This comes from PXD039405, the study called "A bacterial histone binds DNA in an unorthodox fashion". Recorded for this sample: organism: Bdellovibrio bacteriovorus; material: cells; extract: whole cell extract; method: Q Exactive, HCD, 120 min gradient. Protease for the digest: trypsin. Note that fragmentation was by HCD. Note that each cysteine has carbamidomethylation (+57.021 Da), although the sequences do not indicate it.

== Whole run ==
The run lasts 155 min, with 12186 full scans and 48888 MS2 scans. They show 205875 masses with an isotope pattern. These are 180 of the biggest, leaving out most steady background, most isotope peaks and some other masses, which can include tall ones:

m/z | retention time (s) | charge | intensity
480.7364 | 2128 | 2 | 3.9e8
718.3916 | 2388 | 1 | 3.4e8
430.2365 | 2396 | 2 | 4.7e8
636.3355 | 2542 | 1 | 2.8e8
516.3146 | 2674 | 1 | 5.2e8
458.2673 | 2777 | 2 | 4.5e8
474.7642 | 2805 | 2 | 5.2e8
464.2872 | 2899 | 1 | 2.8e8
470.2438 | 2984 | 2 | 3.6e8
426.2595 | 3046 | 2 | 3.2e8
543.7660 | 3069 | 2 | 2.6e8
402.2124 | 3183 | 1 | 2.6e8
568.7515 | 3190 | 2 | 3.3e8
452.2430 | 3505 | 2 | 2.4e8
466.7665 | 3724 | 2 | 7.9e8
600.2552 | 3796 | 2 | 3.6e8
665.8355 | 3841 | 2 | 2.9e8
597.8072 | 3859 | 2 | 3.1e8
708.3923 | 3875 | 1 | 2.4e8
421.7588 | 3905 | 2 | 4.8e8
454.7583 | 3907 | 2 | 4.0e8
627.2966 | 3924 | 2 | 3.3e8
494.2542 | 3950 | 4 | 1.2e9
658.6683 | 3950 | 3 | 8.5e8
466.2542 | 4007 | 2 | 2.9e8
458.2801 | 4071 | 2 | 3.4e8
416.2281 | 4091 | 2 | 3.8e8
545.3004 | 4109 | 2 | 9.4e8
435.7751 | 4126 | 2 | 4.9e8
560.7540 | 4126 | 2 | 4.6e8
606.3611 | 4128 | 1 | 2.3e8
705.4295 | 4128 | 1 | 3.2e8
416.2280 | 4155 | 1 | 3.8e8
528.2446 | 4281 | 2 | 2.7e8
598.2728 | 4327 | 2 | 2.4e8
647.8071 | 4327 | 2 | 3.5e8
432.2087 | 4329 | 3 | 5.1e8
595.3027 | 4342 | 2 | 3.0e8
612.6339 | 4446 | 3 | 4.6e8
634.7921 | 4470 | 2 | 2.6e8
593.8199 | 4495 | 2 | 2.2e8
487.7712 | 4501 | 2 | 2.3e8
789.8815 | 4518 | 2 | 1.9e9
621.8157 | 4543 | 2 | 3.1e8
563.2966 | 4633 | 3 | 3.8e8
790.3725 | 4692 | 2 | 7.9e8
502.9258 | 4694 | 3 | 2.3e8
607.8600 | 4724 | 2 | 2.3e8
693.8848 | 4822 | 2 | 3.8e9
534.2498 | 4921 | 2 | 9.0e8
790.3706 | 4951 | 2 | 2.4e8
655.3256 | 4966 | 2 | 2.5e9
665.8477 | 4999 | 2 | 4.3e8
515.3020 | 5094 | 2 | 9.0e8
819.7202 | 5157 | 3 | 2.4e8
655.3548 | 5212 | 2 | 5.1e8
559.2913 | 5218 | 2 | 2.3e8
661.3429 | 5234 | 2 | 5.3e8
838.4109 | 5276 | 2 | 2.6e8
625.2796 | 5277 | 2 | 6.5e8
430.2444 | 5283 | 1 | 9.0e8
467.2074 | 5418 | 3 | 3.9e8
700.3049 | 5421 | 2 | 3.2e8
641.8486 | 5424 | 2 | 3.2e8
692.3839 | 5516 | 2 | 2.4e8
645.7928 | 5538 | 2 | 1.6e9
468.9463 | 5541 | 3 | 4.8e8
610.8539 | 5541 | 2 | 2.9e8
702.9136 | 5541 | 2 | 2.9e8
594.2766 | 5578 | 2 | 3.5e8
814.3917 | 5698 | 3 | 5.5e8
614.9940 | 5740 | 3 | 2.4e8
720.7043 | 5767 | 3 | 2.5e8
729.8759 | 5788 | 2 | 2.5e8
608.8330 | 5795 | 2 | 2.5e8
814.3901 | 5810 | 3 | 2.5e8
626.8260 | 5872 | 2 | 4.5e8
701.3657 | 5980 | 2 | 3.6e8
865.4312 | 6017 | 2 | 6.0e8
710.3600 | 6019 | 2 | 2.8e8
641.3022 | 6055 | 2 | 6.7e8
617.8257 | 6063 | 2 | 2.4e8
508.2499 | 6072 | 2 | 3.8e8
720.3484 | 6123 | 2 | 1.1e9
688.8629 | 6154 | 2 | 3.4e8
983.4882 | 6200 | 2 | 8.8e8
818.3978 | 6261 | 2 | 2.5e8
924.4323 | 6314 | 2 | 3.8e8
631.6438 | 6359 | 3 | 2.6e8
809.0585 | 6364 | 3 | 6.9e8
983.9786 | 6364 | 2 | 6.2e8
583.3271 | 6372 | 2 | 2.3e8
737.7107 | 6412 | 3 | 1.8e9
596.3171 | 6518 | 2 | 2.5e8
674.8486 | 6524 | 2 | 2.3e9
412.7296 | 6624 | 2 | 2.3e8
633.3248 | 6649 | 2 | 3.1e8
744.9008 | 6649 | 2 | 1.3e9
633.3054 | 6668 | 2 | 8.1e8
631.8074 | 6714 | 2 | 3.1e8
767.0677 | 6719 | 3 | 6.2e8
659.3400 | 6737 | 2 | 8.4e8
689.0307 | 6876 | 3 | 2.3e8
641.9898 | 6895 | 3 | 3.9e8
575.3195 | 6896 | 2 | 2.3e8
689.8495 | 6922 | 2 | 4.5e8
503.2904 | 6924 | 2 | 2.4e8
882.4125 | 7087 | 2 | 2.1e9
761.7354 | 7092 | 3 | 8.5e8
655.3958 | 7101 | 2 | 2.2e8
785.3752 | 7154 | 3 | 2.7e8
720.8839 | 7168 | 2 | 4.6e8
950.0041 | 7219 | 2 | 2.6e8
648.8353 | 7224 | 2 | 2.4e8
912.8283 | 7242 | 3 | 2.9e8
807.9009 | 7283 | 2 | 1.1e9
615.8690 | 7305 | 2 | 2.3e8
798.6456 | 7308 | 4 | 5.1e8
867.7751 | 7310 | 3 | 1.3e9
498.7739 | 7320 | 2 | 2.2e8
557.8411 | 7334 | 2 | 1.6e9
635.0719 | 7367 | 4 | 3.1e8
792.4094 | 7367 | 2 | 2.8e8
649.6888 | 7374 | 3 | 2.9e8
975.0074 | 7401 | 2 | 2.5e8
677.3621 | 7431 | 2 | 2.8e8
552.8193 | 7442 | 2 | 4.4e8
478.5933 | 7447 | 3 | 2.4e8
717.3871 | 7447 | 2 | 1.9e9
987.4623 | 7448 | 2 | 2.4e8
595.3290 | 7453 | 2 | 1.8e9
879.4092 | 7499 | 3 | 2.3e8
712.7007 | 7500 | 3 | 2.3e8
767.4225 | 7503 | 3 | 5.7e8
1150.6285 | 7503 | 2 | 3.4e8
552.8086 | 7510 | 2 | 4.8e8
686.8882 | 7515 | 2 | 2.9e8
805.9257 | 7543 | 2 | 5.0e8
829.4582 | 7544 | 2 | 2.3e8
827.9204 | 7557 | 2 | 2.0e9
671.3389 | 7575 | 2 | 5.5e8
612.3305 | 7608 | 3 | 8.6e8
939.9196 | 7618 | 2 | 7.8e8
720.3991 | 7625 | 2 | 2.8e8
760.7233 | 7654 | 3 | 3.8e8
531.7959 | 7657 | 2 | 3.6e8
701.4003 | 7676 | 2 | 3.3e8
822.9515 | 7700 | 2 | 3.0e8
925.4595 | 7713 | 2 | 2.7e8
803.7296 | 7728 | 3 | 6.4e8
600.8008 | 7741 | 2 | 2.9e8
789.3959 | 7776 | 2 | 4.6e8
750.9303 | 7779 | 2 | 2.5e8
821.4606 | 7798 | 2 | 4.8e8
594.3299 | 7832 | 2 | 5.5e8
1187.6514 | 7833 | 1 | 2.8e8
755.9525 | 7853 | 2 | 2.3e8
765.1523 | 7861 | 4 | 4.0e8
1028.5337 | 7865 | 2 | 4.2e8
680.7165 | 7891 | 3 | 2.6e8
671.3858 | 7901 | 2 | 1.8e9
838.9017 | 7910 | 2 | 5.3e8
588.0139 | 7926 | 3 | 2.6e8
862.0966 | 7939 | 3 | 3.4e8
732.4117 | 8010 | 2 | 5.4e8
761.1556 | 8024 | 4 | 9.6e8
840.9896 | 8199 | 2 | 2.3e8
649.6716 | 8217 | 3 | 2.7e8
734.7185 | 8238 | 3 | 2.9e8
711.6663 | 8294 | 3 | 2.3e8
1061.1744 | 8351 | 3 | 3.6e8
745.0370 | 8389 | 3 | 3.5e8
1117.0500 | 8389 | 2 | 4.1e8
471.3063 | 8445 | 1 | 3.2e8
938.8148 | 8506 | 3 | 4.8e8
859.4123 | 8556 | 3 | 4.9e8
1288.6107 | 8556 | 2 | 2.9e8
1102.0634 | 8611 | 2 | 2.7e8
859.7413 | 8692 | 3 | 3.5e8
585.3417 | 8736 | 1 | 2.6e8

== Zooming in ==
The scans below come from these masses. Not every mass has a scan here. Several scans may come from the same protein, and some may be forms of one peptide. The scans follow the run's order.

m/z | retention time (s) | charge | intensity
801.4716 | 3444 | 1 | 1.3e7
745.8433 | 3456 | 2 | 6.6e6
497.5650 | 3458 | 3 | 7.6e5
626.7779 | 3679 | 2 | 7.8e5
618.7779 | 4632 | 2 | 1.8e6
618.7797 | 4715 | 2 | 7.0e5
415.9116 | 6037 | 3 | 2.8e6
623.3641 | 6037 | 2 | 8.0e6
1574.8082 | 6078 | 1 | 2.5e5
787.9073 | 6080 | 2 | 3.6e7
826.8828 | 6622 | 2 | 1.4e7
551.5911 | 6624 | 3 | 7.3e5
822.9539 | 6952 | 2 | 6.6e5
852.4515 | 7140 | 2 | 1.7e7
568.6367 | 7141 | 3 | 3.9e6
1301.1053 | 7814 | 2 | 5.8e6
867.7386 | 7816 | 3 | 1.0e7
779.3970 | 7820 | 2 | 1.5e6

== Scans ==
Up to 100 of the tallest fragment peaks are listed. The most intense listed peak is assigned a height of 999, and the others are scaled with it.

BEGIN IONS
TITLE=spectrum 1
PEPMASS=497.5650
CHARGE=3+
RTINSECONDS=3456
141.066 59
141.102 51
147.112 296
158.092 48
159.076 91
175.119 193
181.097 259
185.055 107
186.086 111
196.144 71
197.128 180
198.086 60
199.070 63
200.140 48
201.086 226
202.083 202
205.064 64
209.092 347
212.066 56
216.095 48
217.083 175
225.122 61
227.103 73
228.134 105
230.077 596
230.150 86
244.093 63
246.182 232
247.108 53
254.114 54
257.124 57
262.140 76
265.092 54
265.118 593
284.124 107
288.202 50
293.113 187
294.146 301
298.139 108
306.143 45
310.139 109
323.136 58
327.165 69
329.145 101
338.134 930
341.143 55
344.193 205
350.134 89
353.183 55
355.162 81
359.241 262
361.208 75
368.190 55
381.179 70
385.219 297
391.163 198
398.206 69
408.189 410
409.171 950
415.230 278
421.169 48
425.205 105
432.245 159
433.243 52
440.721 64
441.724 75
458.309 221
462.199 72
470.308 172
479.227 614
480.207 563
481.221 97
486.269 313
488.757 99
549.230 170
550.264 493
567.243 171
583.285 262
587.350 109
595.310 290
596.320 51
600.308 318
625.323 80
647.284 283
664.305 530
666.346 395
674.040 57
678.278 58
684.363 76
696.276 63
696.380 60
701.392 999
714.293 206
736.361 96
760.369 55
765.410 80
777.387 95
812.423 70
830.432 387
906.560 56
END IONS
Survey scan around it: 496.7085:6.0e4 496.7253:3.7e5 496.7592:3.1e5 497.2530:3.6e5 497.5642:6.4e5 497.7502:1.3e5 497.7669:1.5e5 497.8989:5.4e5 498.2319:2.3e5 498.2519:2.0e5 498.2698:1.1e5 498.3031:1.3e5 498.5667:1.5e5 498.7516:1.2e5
Annotated peaks:
y1+ +K 147.112
y2+ +M[Oxidation] 294.146
y3+ +N 408.189
y4+ +A 479.227
y5+ +A 550.264
y6+ +N 664.305
y7+ +L 777.387
b2+ +EP 227.103
b7+ 714.293
y2-CH4SO+ 230.150
y3-CH4SO+ 344.193
y3-NH3+ 391.163
y4-CH4SO+ 415.230
y4-NH3+ 462.199
y5-CH4SO+ 486.269
y6-CH4SO+ 600.308
y6-NH3+ 647.284
y7-NH3+ 760.369
b2-H2O+ 209.092
b3-H2O+ 338.134
b4-H2O+ 409.171
b5-H2O+ 480.207
b6-H2O+ 567.243
b7-H2O+ 696.276
NAA internal 257.124
PEA internal 298.139
First choice: EPEAASELNAANM[Oxidation]K
How sure: confident
Protein: Two-component response regulator (Bd0233, Q6MR66)

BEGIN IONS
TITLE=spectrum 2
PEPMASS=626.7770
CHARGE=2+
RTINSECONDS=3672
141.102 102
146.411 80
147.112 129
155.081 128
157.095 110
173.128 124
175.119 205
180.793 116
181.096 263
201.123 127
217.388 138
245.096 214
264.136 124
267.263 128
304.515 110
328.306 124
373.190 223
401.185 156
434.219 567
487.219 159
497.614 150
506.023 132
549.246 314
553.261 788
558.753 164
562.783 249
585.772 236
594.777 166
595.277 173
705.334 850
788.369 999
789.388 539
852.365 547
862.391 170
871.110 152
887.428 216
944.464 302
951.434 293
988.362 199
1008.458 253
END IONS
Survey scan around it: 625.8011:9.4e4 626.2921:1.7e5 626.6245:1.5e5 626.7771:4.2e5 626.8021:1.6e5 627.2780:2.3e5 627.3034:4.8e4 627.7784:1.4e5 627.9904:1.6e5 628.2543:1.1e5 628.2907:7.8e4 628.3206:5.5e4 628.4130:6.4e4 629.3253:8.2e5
Annotated peaks:
y1+ +R 175.119
y3+ +VC 434.219
y4+ +D 549.246
y6+ +GV 705.334
y7+ +M[Oxidation] 852.365
y8+ +V 951.434
y9+ +G 1008.458
y10++ +P 553.261
b2+ +M[Oxidation]P 245.096
b4+ +GV 401.185
y7-CH4SO+ 788.369
y9-CH4SO+ 944.464
b2-CH4SO+ 181.096
a4+ 373.190
prec-CH4SO++ 594.777
PG internal 155.081
GV internal 157.095
prec-CH4SO++ isotope 595.277
First choice: M[Oxidation]PGVM[Oxidation]GVDVCR
How sure: confident
Protein: Two-component response regulator (Bd0233, Q6MR66)

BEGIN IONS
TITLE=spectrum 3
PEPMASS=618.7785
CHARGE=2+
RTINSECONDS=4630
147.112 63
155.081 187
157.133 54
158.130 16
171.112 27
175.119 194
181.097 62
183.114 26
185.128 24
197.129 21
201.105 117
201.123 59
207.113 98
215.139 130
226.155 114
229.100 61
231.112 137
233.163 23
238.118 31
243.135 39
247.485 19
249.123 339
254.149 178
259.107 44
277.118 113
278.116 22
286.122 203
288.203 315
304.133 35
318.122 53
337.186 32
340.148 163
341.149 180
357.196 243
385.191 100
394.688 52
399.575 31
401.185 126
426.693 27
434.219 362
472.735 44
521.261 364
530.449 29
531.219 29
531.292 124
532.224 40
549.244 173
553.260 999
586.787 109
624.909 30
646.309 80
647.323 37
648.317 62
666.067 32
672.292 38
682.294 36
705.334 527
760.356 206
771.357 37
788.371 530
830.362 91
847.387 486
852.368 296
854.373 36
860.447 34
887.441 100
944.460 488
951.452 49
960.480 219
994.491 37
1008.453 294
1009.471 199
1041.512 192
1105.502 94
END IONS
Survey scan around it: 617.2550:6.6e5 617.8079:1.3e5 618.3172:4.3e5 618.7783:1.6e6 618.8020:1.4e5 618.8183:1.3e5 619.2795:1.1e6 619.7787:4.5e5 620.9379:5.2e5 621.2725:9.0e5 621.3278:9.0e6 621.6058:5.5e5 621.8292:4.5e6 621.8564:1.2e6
Against scan 2, the neutral mass is about 16.00 Da lighter. The peaks in common include that scan's y1+, y3+, y4+, y6+, y7+, y8+, y9+ and y10++. Moved by the same mass: scan 2's b2+ to 229.100, b4+ to 385.191.
Annotated peaks:
y1+ +R 175.119
y3+ +VC 434.219
y4+ +D 549.244
y5+ +V 648.317
y6+ +G 705.334
y7+ +M[Oxidation] 852.368
y7++ 426.693
y8+ +V 951.452
y9+ +G 1008.453
y10+ +P 1105.502
y10++ 553.260
b2+ +MP 229.100
b3+ +G 286.122
b4+ +V 385.191
b5+ +M[Oxidation] 532.224
y2-NH3+ 318.122
y7-CH4SO+ 788.371
y7-CH4SO++ 394.688
y8-CH4SO+ 887.441
y9-CH4SO+ 944.460
y10-CH4SO+ 1041.512
y10-CH4SO++ 521.261
a2+ 201.105
a4+ 357.196
PGV internal 254.149
GVM[Oxidation] internal 304.133
PGVM[Oxidation] internal 401.185
First choice: MPGVM[Oxidation]GVDVCR
How sure: confident
Protein: Two-component response regulator (Bd0233, Q6MR66)
Probable co-eluting peptide: EFLSNDQDIR (2+), giving b2+ 277.118, y2+ 288.203, y4+ 531.292, y6+ 760.356, y7+ 847.387, y8+ 960.480

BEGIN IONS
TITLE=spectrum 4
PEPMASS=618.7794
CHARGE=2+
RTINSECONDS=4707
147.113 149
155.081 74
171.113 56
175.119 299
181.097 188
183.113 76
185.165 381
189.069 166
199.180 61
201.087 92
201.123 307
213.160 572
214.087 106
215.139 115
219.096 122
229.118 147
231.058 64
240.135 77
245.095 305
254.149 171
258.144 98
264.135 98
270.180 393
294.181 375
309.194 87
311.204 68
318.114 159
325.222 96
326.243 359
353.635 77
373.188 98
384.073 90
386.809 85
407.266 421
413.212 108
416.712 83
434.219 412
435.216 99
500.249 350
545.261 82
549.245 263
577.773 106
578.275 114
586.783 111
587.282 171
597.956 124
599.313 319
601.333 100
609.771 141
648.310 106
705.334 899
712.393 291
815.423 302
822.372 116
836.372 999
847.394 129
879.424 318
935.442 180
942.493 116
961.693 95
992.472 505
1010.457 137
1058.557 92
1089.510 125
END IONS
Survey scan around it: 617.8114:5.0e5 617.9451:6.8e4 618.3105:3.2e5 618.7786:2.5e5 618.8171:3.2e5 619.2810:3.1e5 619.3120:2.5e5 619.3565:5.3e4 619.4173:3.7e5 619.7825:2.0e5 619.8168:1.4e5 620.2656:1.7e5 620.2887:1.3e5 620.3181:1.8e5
The same precursor as scan 3. A modification may sit on another residue here, which would move the fragments between the two sites. The peaks in common include that scan's y1+, y3+, y4+, y5+ and y6+.
Annotated peaks:
y1+ +R 175.119
y3+ +VC 434.219
y4+ +D 549.245
y5+ +V 648.310
y6+ +G 705.334
y7+ +M 836.372
y8+ +V 935.442
y9+ +G 992.472
y10+ +P 1089.510
y10++ 545.261
b2+ +M[Oxidation]P 245.095
b2-CH4SO+ 181.097
prec-CH4SO++ 586.783
prec-H2O++ 609.771
PGV internal 254.149
First choice: M[Oxidation]PGVMGVDVCR
How sure: confident
Protein: Two-component response regulator (Bd0233, Q6MR66)

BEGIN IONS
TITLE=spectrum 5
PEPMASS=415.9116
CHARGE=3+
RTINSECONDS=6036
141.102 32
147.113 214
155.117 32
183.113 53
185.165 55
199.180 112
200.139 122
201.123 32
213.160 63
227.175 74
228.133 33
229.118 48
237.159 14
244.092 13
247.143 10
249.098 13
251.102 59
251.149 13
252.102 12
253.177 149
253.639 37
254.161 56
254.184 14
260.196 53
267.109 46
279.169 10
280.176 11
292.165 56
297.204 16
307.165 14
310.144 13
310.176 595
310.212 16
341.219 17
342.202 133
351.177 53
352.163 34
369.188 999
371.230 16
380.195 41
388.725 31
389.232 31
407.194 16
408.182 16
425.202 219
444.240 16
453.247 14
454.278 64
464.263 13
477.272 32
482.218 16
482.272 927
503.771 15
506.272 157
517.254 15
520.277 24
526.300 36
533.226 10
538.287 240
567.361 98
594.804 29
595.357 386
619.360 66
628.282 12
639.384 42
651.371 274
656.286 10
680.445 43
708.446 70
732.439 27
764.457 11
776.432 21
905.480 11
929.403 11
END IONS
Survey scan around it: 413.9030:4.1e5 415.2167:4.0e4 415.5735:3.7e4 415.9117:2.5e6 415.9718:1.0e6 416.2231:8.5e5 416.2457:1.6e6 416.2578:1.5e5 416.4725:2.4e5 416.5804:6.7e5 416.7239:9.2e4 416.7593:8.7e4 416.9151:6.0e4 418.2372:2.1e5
Annotated peaks:
y1+ +K 147.113
y2+ +Y 310.176
y3+ +D 425.202
y4+ +L 538.287
y5+ +L 651.371
y6+ +I 764.457
b2+ +RP 254.161
b3+ +D 369.188
b4+ +L 482.272
b5+ +I 595.357
b6+ +L 708.446
y2-H2O+ 292.165
y3-H2O+ 407.194
y4-H2O+ 520.277
b3-H2O+ 351.177
b3-NH3+ 352.163
b4-H2O+ 464.263
a4+ 454.278
a5+ 567.361
a6+ 680.445
LI-CO internal 199.180
DL-CO internal 201.123
LI internal 227.175
DL internal 229.118
DLI internal 342.202
First choice: RPDLILLDYK
How sure: confident
Protein: Two-component response regulator (Bd0233, Q6MR66)

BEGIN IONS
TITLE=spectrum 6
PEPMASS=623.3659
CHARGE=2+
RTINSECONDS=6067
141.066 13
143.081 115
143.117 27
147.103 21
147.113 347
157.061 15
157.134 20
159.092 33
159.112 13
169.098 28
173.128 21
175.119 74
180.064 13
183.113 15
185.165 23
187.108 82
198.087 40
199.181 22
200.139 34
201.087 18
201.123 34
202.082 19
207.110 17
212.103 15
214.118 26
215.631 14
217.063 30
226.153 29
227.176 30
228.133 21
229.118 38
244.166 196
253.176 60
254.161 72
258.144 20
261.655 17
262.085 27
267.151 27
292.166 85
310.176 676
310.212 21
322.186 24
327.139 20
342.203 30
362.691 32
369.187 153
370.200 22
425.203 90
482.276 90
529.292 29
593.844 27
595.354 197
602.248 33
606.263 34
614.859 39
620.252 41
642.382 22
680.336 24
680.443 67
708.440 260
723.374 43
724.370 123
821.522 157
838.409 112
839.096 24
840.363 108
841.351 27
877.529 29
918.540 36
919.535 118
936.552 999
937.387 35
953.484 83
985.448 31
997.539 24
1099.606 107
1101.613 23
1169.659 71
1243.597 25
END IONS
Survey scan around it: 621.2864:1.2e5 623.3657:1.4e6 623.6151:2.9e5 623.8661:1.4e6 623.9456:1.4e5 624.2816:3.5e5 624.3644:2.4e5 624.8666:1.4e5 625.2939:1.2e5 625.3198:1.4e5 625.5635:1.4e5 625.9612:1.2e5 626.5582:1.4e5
Same neutral mass as scan 5, in a different charge state. Shared peaks include scan 5's b2+, b3+, b4+, b5+, b6+, y1+, y2+ and y3+.
Annotated peaks:
y1+ +K 147.113
y2+ +Y 310.176
y3+ +D 425.203
y7+ 877.529
b2+ +RP 254.161
b3+ +D 369.187
b4+ +L 482.276
b5+ +I 595.354
b6+ +L 708.440
b7+ +L 821.522
b8+ +D 936.552
b9+ +Y 1099.606
y2-H2O+ 292.166
b8-H2O+ 918.540
b8-NH3+ 919.535
a6+ 680.443
LI-CO internal 199.181
DL-CO internal 201.123
LI internal 227.176
DL internal 229.118
DLI internal 342.203
First choice: RPDLILLDYK
How sure: confident
Protein: Two-component response regulator (Bd0233, Q6MR66)

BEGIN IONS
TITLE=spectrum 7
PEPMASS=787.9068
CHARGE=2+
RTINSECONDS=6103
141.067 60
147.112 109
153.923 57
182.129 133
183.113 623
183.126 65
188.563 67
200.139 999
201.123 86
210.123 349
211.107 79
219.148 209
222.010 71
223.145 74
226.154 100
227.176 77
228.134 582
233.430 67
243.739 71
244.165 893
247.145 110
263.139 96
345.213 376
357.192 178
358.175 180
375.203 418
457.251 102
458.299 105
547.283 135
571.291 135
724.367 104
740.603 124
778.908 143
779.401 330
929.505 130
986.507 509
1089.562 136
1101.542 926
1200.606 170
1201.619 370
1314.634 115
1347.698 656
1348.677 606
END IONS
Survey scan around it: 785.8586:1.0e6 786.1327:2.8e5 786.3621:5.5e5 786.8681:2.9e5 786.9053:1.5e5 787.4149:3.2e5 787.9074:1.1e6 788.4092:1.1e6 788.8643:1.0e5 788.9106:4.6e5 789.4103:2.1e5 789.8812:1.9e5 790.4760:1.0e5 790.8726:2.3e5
Annotated peaks:
y1+ +K 147.112
y2+ +P 244.165
y3+ +T 345.213
y4+ +L 458.299
y8+ 929.505
y9+ +G 986.507
y10+ +D 1101.542
y11+ +V 1200.606
y12+ +F 1347.698
b2+ +QV 228.134
b3+ +F 375.203
y2-H2O+ 226.154
b2-H2O+ 210.123
b2-NH3+ 211.107
b3-H2O+ 357.192
b3-NH3+ 358.175
b4-NH3+ 457.251
b5-H2O+ 571.291
b12-NH3+ 1314.634
a2+ 200.139
prec-H2O++ 778.908
prec-NH3++ 779.401
VF-CO internal 219.148
VF internal 247.145
First choice: QVFVDGEEVNLTPK
How sure: confident
Protein: Two-component response regulator (Bd0233, Q6MR66)

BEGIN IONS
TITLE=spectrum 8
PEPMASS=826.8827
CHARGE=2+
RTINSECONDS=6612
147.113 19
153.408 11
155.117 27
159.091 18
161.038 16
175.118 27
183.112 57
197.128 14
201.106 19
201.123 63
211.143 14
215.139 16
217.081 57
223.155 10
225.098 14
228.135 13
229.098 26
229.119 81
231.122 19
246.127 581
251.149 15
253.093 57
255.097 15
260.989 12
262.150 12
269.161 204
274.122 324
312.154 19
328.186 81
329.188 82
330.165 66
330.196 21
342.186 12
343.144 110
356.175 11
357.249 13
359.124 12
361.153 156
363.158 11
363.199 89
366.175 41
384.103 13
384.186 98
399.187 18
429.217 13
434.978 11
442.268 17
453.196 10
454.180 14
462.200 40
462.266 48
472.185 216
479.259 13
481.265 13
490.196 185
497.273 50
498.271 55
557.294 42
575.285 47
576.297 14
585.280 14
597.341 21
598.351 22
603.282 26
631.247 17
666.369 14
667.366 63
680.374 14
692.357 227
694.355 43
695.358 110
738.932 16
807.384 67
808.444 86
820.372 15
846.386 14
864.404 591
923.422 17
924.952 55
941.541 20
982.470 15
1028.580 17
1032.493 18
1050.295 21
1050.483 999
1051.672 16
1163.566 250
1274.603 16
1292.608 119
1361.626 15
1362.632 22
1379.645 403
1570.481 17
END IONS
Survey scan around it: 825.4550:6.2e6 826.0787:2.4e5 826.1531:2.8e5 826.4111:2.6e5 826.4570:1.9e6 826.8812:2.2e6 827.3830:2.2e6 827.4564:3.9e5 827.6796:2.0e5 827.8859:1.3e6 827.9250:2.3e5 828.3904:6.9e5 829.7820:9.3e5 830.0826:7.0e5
Annotated peaks:
y1+ +R 175.118
y2+ +S 262.150
y3+ +T 363.199
y4+ +V 462.266
y6+ +TE 692.357
y7+ +D 807.384
y8+ +G 864.404
y9+ +W 1050.483
y10+ +I 1163.566
y11+ +E 1292.608
y12+ +S 1379.645
b2+ +CL 274.122
b3+ +S 361.153
b4+ +E 490.196
b5+ +I 603.282
b7+ +WG 846.386
y11-H2O+ 1274.603
y12-H2O+ 1361.626
b3-H2O+ 343.144
b4-H2O+ 472.185
a2+ 246.127
a4+ 462.200
a5+ 575.285
LS-H2O internal 183.112
LS internal 201.123
SE internal 217.081
EV internal 229.119
LSE-H2O internal 312.154
LSE internal 330.165
imm W 159.091
y12-H2O+ isotope 1362.632
First choice: CLSEIWGDTEVTSR
How sure: confident
Protein: Two-component response regulator (Bd0233, Q6MR66)

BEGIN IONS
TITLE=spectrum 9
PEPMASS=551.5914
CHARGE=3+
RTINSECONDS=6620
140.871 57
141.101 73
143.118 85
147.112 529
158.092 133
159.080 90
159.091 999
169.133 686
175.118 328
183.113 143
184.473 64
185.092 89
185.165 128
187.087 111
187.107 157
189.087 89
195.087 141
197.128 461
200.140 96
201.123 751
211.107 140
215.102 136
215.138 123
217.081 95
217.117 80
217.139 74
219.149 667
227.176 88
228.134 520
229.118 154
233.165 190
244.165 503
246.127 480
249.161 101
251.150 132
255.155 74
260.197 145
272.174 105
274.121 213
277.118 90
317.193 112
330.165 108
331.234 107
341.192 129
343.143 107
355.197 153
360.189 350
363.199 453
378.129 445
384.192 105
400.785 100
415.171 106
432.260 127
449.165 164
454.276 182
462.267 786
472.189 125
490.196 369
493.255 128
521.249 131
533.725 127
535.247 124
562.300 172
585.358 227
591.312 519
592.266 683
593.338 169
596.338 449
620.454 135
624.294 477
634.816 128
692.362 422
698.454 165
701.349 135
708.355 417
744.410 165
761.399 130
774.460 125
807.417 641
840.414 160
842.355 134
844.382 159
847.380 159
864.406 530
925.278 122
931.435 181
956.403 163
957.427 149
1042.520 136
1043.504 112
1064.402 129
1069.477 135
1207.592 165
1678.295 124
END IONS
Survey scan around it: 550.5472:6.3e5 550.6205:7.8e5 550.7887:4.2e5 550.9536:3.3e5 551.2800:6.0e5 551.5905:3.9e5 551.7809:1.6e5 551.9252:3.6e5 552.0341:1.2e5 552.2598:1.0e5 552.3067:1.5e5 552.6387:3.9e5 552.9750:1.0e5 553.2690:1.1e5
Same neutral mass as scan 8, in a different charge state and at about the same time. Shared peaks include that scan's b2+, b4+, y1+, y3+, y4+, y6+ and y8+.
Annotated peaks:
y1+ +R 175.118
y3+ +TS 363.199
y4+ +V 462.267
y5+ +E 591.312
y6+ +T 692.362
y8+ +GD 864.406
b2+ +CL 274.121
b4+ +SE 490.196
y1-NH3+ 158.092
y8-NH3+ 847.380
b3-H2O+ 343.143
b4-H2O+ 472.189
a2+ 246.127
LSE internal 330.165
imm W 159.091
First choice: CLSEIWGDTEVTSR
How sure: confident
Protein: Two-component response regulator (Bd0233, Q6MR66)

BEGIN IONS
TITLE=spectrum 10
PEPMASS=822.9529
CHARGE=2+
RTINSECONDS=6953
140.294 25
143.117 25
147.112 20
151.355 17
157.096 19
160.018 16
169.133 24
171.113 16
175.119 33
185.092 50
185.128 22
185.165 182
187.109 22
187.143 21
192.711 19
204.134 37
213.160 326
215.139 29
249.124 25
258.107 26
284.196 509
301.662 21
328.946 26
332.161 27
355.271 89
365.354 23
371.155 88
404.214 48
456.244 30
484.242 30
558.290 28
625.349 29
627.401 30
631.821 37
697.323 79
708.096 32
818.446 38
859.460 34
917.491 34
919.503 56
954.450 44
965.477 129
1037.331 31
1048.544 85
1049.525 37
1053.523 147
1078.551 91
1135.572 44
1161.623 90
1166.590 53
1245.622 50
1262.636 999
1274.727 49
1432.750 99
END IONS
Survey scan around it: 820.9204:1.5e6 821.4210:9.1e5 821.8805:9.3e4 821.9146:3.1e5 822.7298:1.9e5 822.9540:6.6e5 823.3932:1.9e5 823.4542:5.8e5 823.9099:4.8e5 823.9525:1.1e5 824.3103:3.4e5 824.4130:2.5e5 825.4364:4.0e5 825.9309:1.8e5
Annotated peaks:
y8+ 965.477
y9+ +L 1078.551
y11+ +PS 1262.636
y11++ 631.821
y13+ +AV 1432.750
b2+ +IV 213.160
b3+ +A 284.196
y2-H2O+ 258.107
a2+ 185.165
VA-CO internal 143.117
PS-CO internal 157.096
VA internal 171.113
PS internal 185.092
First choice: IVAVPSLGYRLEAQE
How sure: probable
Protein: Two-component response regulator (Bd0233, Q6MR66)

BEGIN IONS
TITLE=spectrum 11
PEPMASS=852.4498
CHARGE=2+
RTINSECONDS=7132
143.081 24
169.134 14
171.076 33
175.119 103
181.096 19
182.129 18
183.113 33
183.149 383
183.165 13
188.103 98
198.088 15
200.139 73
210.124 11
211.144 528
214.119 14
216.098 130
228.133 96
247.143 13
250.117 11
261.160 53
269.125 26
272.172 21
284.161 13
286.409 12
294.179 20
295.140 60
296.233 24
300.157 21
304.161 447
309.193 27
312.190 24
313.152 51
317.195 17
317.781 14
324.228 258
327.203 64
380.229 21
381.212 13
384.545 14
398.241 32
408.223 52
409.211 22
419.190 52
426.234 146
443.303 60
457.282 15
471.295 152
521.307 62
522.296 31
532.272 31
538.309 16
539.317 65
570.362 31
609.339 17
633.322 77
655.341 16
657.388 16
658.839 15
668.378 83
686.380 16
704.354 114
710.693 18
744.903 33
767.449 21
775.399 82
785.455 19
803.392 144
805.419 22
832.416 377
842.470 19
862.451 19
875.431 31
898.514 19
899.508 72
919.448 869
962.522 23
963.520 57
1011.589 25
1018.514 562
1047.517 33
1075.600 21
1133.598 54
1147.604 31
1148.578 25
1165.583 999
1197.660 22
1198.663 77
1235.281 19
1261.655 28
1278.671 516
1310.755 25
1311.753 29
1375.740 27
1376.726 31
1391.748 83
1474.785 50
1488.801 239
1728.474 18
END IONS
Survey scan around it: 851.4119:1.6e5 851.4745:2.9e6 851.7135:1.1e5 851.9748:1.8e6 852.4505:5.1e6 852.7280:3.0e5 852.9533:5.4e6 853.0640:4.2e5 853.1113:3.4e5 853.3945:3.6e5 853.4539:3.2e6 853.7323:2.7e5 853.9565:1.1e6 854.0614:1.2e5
Annotated peaks:
y1+ +R 175.119
y2+ +E 304.161
y3+ +D 419.190
y4+ +I 532.272
y5+ +T 633.322
y6+ +A 704.354
y7+ +A 775.399
y8+ +G 832.416
y9+ +S 919.448
y10+ +V 1018.514
y11+ +F 1165.583
y12+ +I 1278.671
y13+ +I 1391.748
y14+ +P 1488.801
y14++ 744.903
b2+ +NT 216.098
b3+ +P 313.152
b4+ +I 426.234
b5+ +I 539.317
b6+ +F 686.380
b7+ +V 785.455
y12-NH3+ 1261.655
b2-H2O+ 198.088
b3-H2O+ 295.140
b4-H2O+ 408.223
b4-NH3+ 409.211
b5-H2O+ 521.307
b5-NH3+ 522.296
b6-H2O+ 668.378
b7-H2O+ 767.449
a2+ 188.103
a4+ 398.241
AA internal 143.081
PI-CO internal 183.149
PI internal 211.144
FV internal 247.143
IF internal 261.160
TPI-H2O internal 294.179
TPI internal 312.190
PII internal 324.228
PIIF internal 471.295
PIIFV internal 570.362
First choice: NTPIIFVSGAATIDER
How sure: confident
Protein: Two-component response regulator (Bd0233, Q6MR66)

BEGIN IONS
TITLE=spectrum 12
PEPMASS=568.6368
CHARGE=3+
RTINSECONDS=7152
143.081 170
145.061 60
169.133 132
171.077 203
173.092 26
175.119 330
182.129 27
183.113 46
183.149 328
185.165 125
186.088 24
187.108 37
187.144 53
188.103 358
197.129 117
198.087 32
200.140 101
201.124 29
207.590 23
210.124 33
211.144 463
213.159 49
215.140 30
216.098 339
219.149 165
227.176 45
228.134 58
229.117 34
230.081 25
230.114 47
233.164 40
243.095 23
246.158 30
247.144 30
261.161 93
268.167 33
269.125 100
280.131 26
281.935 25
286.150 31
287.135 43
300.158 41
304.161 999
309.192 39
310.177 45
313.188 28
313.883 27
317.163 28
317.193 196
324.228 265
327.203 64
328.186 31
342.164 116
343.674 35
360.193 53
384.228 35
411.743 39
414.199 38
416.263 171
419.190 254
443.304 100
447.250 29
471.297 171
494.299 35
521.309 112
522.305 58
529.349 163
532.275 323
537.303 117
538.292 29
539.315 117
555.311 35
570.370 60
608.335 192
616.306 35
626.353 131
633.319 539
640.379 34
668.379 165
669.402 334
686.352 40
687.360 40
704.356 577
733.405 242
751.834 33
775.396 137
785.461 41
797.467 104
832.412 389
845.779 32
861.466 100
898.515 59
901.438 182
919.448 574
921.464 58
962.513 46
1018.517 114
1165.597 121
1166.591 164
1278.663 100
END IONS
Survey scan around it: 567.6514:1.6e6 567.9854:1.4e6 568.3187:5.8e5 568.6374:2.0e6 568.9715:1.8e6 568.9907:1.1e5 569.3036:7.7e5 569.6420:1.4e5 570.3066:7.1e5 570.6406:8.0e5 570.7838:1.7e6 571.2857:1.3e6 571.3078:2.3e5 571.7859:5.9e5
The same neutral mass as scan 11, at another charge and at about the same time. The peaks in common include scan 11's y5+, y6+, y7+, y8+, y9+, y10+, y11+ and y12+.
Annotated peaks:
y1+ +R 175.119
y2+ +E 304.161
y3+ +D 419.190
y4+ +I 532.275
y5+ +T 633.319
y5++ 317.163
y6+ +A 704.356
y7+ +A 775.396
y8+ +G 832.412
y9+ +S 919.448
y10+ +V 1018.517
y11+ +F 1165.597
y12+ +I 1278.663
b2+ +NT 216.098
b5+ +PII 539.315
b7+ +FV 785.461
y2-H2O+ 286.150
y2-NH3+ 287.135
y5-NH3+ 616.306
y6-H2O+ 686.352
y6-H2O++ 343.674
y9-H2O+ 901.438
b2-H2O+ 198.087
b5-H2O+ 521.309
b6-H2O+ 668.379
a2+ 188.103
AA internal 143.081
SG internal 145.061
AT internal 173.092
PI-CO internal 183.149
VS internal 187.108
TI-CO internal 187.144
TI-H2O internal 197.129
ID-CO internal 201.124
PI internal 211.144
TI internal 215.140
FV-CO internal 219.149
II internal 227.176
ID internal 229.117
IF-CO internal 233.164
FV internal 247.144
IF internal 261.161
PII internal 324.228
PIIF internal 471.297
y11+ isotope 1166.591
First choice: NTPIIFVSGAATIDER
How sure: confident
Protein: Two-component response regulator (Bd0233, Q6MR66)
Probable co-eluting peptide: QVVIDAITQGM[Oxidation]LVAAR (3+), giving b2+ 228.134, y2+ 246.158, y3+ 317.193, b3+ 327.203, y4+ 416.263, y5+ 529.349, b5+ 555.311, b6+ 626.353, y7+ 733.405, y8+ 861.466, y9+ 962.513

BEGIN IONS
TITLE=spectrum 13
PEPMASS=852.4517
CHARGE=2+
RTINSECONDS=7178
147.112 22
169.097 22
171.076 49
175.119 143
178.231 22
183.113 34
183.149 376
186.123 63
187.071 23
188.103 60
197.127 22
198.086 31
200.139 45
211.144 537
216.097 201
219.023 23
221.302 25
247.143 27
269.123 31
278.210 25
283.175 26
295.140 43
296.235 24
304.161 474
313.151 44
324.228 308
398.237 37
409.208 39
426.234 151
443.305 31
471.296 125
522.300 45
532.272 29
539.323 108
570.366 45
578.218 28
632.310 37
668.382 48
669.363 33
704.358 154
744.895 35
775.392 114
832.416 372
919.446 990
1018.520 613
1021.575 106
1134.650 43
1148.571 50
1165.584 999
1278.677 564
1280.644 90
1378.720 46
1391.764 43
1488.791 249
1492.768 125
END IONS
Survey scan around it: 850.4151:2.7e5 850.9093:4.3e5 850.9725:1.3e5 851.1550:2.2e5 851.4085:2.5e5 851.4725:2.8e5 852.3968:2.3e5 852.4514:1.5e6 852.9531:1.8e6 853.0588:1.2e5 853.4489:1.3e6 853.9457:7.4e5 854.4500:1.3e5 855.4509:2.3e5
Same neutral mass as scan 12, in a different charge state and at about the same time. Recurring here: scan 12's y4+, y6+, y7+, y8+, y9+, y10+, y11+ and y12+.
Annotated peaks:
y1+ +R 175.119
y2+ +E 304.161
y4+ +ID 532.272
y6+ +AT 704.358
y7+ +A 775.392
y8+ +G 832.416
y9+ +S 919.446
y10+ +V 1018.520
y11+ +F 1165.584
y12+ +I 1278.677
y13+ +I 1391.764
y14+ +P 1488.791
b2+ +NT 216.097
b3+ +P 313.151
b4+ +I 426.234
b5+ +I 539.323
b2-H2O+ 198.086
b3-H2O+ 295.140
b4-NH3+ 409.208
b6-H2O+ 668.382
b6-NH3+ 669.363
a2+ 188.103
a4+ 398.237
PI-CO internal 183.149
PI internal 211.144
FV internal 247.143
PII internal 324.228
PIIF internal 471.296
PIIFV internal 570.366
First choice: NTPIIFVSGAATIDER
How sure: confident
Protein: Two-component response regulator (Bd0233, Q6MR66)

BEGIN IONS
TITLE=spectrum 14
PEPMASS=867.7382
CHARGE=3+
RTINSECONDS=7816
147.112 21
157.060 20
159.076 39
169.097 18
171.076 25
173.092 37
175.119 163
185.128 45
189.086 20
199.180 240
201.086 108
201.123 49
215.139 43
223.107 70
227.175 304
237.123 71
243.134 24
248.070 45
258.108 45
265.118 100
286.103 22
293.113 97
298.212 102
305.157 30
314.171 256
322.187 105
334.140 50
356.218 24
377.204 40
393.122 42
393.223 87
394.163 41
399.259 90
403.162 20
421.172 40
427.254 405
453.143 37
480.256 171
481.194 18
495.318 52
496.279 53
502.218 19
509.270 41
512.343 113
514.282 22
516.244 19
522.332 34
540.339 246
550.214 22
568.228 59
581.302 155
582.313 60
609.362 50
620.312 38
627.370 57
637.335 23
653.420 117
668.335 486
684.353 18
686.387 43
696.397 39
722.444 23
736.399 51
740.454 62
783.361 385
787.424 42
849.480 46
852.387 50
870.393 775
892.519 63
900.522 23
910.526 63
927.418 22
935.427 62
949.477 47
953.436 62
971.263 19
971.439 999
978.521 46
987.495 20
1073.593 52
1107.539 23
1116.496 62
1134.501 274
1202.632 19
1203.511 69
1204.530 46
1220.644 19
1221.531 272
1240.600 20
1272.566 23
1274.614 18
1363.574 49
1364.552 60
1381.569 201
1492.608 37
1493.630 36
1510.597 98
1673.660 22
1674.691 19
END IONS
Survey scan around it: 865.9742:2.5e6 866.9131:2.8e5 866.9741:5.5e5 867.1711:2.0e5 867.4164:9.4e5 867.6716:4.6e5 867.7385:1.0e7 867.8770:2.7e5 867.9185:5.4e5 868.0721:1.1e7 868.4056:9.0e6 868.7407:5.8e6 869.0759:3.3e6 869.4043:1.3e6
Annotated peaks:
y1+ +R 175.119
y2+ +F 322.187
y3+ +A 393.223
y4+ +S 480.256
y5+ +T 581.302
y6+ +S 668.335
y7+ +D 783.361
y8+ +S 870.393
y9+ +T 971.439
y10+ +Y 1134.501
y11+ +S 1221.531
y12+ +C 1381.569
y13+ +E 1510.597
y14+ +Y 1673.660
b2+ +LL 227.175
b3+ +A 298.212
b4+ +E 427.254
b5+ +I 540.339
b6+ +L 653.420
b7+ +S 740.454
b11+ 1220.644
y2-NH3+ 305.157
y8-H2O+ 852.387
y9-H2O+ 953.436
y10-H2O+ 1116.496
y13-H2O+ 1492.608
b5-H2O+ 522.332
b7-H2O+ 722.444
b9-H2O+ 910.526
b10-H2O+ 1073.593
b11-H2O+ 1202.632
a2+ 199.180
a4+ 399.259
a5+ 512.343
SA internal 159.076
ST-H2O internal 171.076
AE-CO internal 173.092
LA internal 185.128
ST internal 189.086
AE internal 201.086
LS internal 201.123
EI-CO internal 215.139
TY-CO internal 237.123
EI internal 243.134
CS internal 248.070
TY internal 265.118
YE internal 293.113
LAE internal 314.171
EIL internal 356.218
TYE internal 394.163
YEC internal 453.143
STYE internal 481.194
First choice: LLAEILSSTYECSYTSDSTSAFR
How sure: confident
Protein: Two-component response regulator (Bd0233, Q6MR66)

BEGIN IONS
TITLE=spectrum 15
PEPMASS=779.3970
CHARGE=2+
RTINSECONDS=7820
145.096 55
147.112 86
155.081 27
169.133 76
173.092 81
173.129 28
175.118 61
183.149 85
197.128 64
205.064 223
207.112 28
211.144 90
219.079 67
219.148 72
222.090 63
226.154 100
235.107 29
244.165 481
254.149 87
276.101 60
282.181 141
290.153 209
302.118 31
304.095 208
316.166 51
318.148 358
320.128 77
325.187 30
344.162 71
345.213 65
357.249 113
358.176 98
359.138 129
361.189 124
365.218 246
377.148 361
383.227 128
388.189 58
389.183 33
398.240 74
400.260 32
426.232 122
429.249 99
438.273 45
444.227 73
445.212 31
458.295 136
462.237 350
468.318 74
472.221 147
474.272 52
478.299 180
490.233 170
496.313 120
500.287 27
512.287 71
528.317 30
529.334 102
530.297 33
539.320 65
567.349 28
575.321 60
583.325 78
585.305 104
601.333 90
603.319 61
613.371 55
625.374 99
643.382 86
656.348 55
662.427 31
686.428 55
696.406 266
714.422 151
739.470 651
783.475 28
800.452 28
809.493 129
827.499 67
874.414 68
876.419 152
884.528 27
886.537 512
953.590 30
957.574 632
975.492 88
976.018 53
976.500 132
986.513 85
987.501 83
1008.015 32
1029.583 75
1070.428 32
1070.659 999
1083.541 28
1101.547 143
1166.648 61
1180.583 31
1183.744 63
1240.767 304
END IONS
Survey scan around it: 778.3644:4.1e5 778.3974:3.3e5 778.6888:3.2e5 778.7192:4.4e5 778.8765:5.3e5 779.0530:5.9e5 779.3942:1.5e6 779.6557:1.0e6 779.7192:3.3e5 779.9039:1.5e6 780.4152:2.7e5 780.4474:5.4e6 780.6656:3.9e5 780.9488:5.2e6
Compared with scan 7, the neutral mass is about 17.02 Da lighter. Recurring here: scan 7's y1+, y2+, y3+, y4+, y9+ and y10+. Shifted by that mass: that scan's b3+ to 358.176.
Annotated peaks:
y1+ +K 147.112
y2+ +P 244.165
y3+ +T 345.213
y4+ +L 458.295
y7+ +EVN 800.452
y9+ +GE 986.513
y10+ +D 1101.547
b3+ +[Gln->pyro-Glu]-QVF 358.176
y2-H2O+ 226.154
y10-H2O+ 1083.541
First choice: [Gln->pyro-Glu]-QVFVDGEEVNLTPK
How sure: probable
Protein: Two-component response regulator (Bd0233, Q6MR66)

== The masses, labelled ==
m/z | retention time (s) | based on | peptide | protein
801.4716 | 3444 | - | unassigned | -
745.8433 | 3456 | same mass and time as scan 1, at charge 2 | EPEAASELNAANM[Oxidation]K | Two-component response regulator (Q6MR66)
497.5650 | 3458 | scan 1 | EPEAASELNAANM[Oxidation]K | Two-component response regulator (Q6MR66)
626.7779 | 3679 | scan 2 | M[Oxidation]PGVM[Oxidation]GVDVCR | Two-component response regulator (Q6MR66)
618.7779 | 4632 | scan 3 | MPGVM[Oxidation]GVDVCR | Two-component response regulator (Q6MR66)
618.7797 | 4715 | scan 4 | M[Oxidation]PGVMGVDVCR | Two-component response regulator (Q6MR66)
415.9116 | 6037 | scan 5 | RPDLILLDYK | Two-component response regulator (Q6MR66)
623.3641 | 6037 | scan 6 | RPDLILLDYK | Two-component response regulator (Q6MR66)
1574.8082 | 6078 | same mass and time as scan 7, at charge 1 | QVFVDGEEVNLTPK | Two-component response regulator (Q6MR66)
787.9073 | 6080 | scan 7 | QVFVDGEEVNLTPK | Two-component response regulator (Q6MR66)
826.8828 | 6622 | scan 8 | CLSEIWGDTEVTSR | Two-component response regulator (Q6MR66)
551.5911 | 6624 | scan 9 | CLSEIWGDTEVTSR | Two-component response regulator (Q6MR66)
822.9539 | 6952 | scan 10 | IVAVPSLGYRLEAQE | Two-component response regulator (Q6MR66)
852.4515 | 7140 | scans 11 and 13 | NTPIIFVSGAATIDER | Two-component response regulator (Q6MR66)
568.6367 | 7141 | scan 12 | NTPIIFVSGAATIDER | Two-component response regulator (Q6MR66)
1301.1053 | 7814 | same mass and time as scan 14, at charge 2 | LLAEILSSTYECSYTSDSTSAFR | Two-component response regulator (Q6MR66)
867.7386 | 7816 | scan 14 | LLAEILSSTYECSYTSDSTSAFR | Two-component response regulator (Q6MR66)
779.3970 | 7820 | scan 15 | [Gln->pyro-Glu]-QVFVDGEEVNLTPK | Two-component response regulator (Q6MR66)

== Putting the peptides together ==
- Scans 1, 2, 3, 4, 5, 6, 7, 8, 9, 10, 11, 12, 13, 14 and 15: 8 peptides of Two-component response regulator (Bd0233, Q6MR66). These scans cover residues 44-66, 72-92, 102-117, 150-163, 170-183, 204-217 and 237-251 of its 251 residues.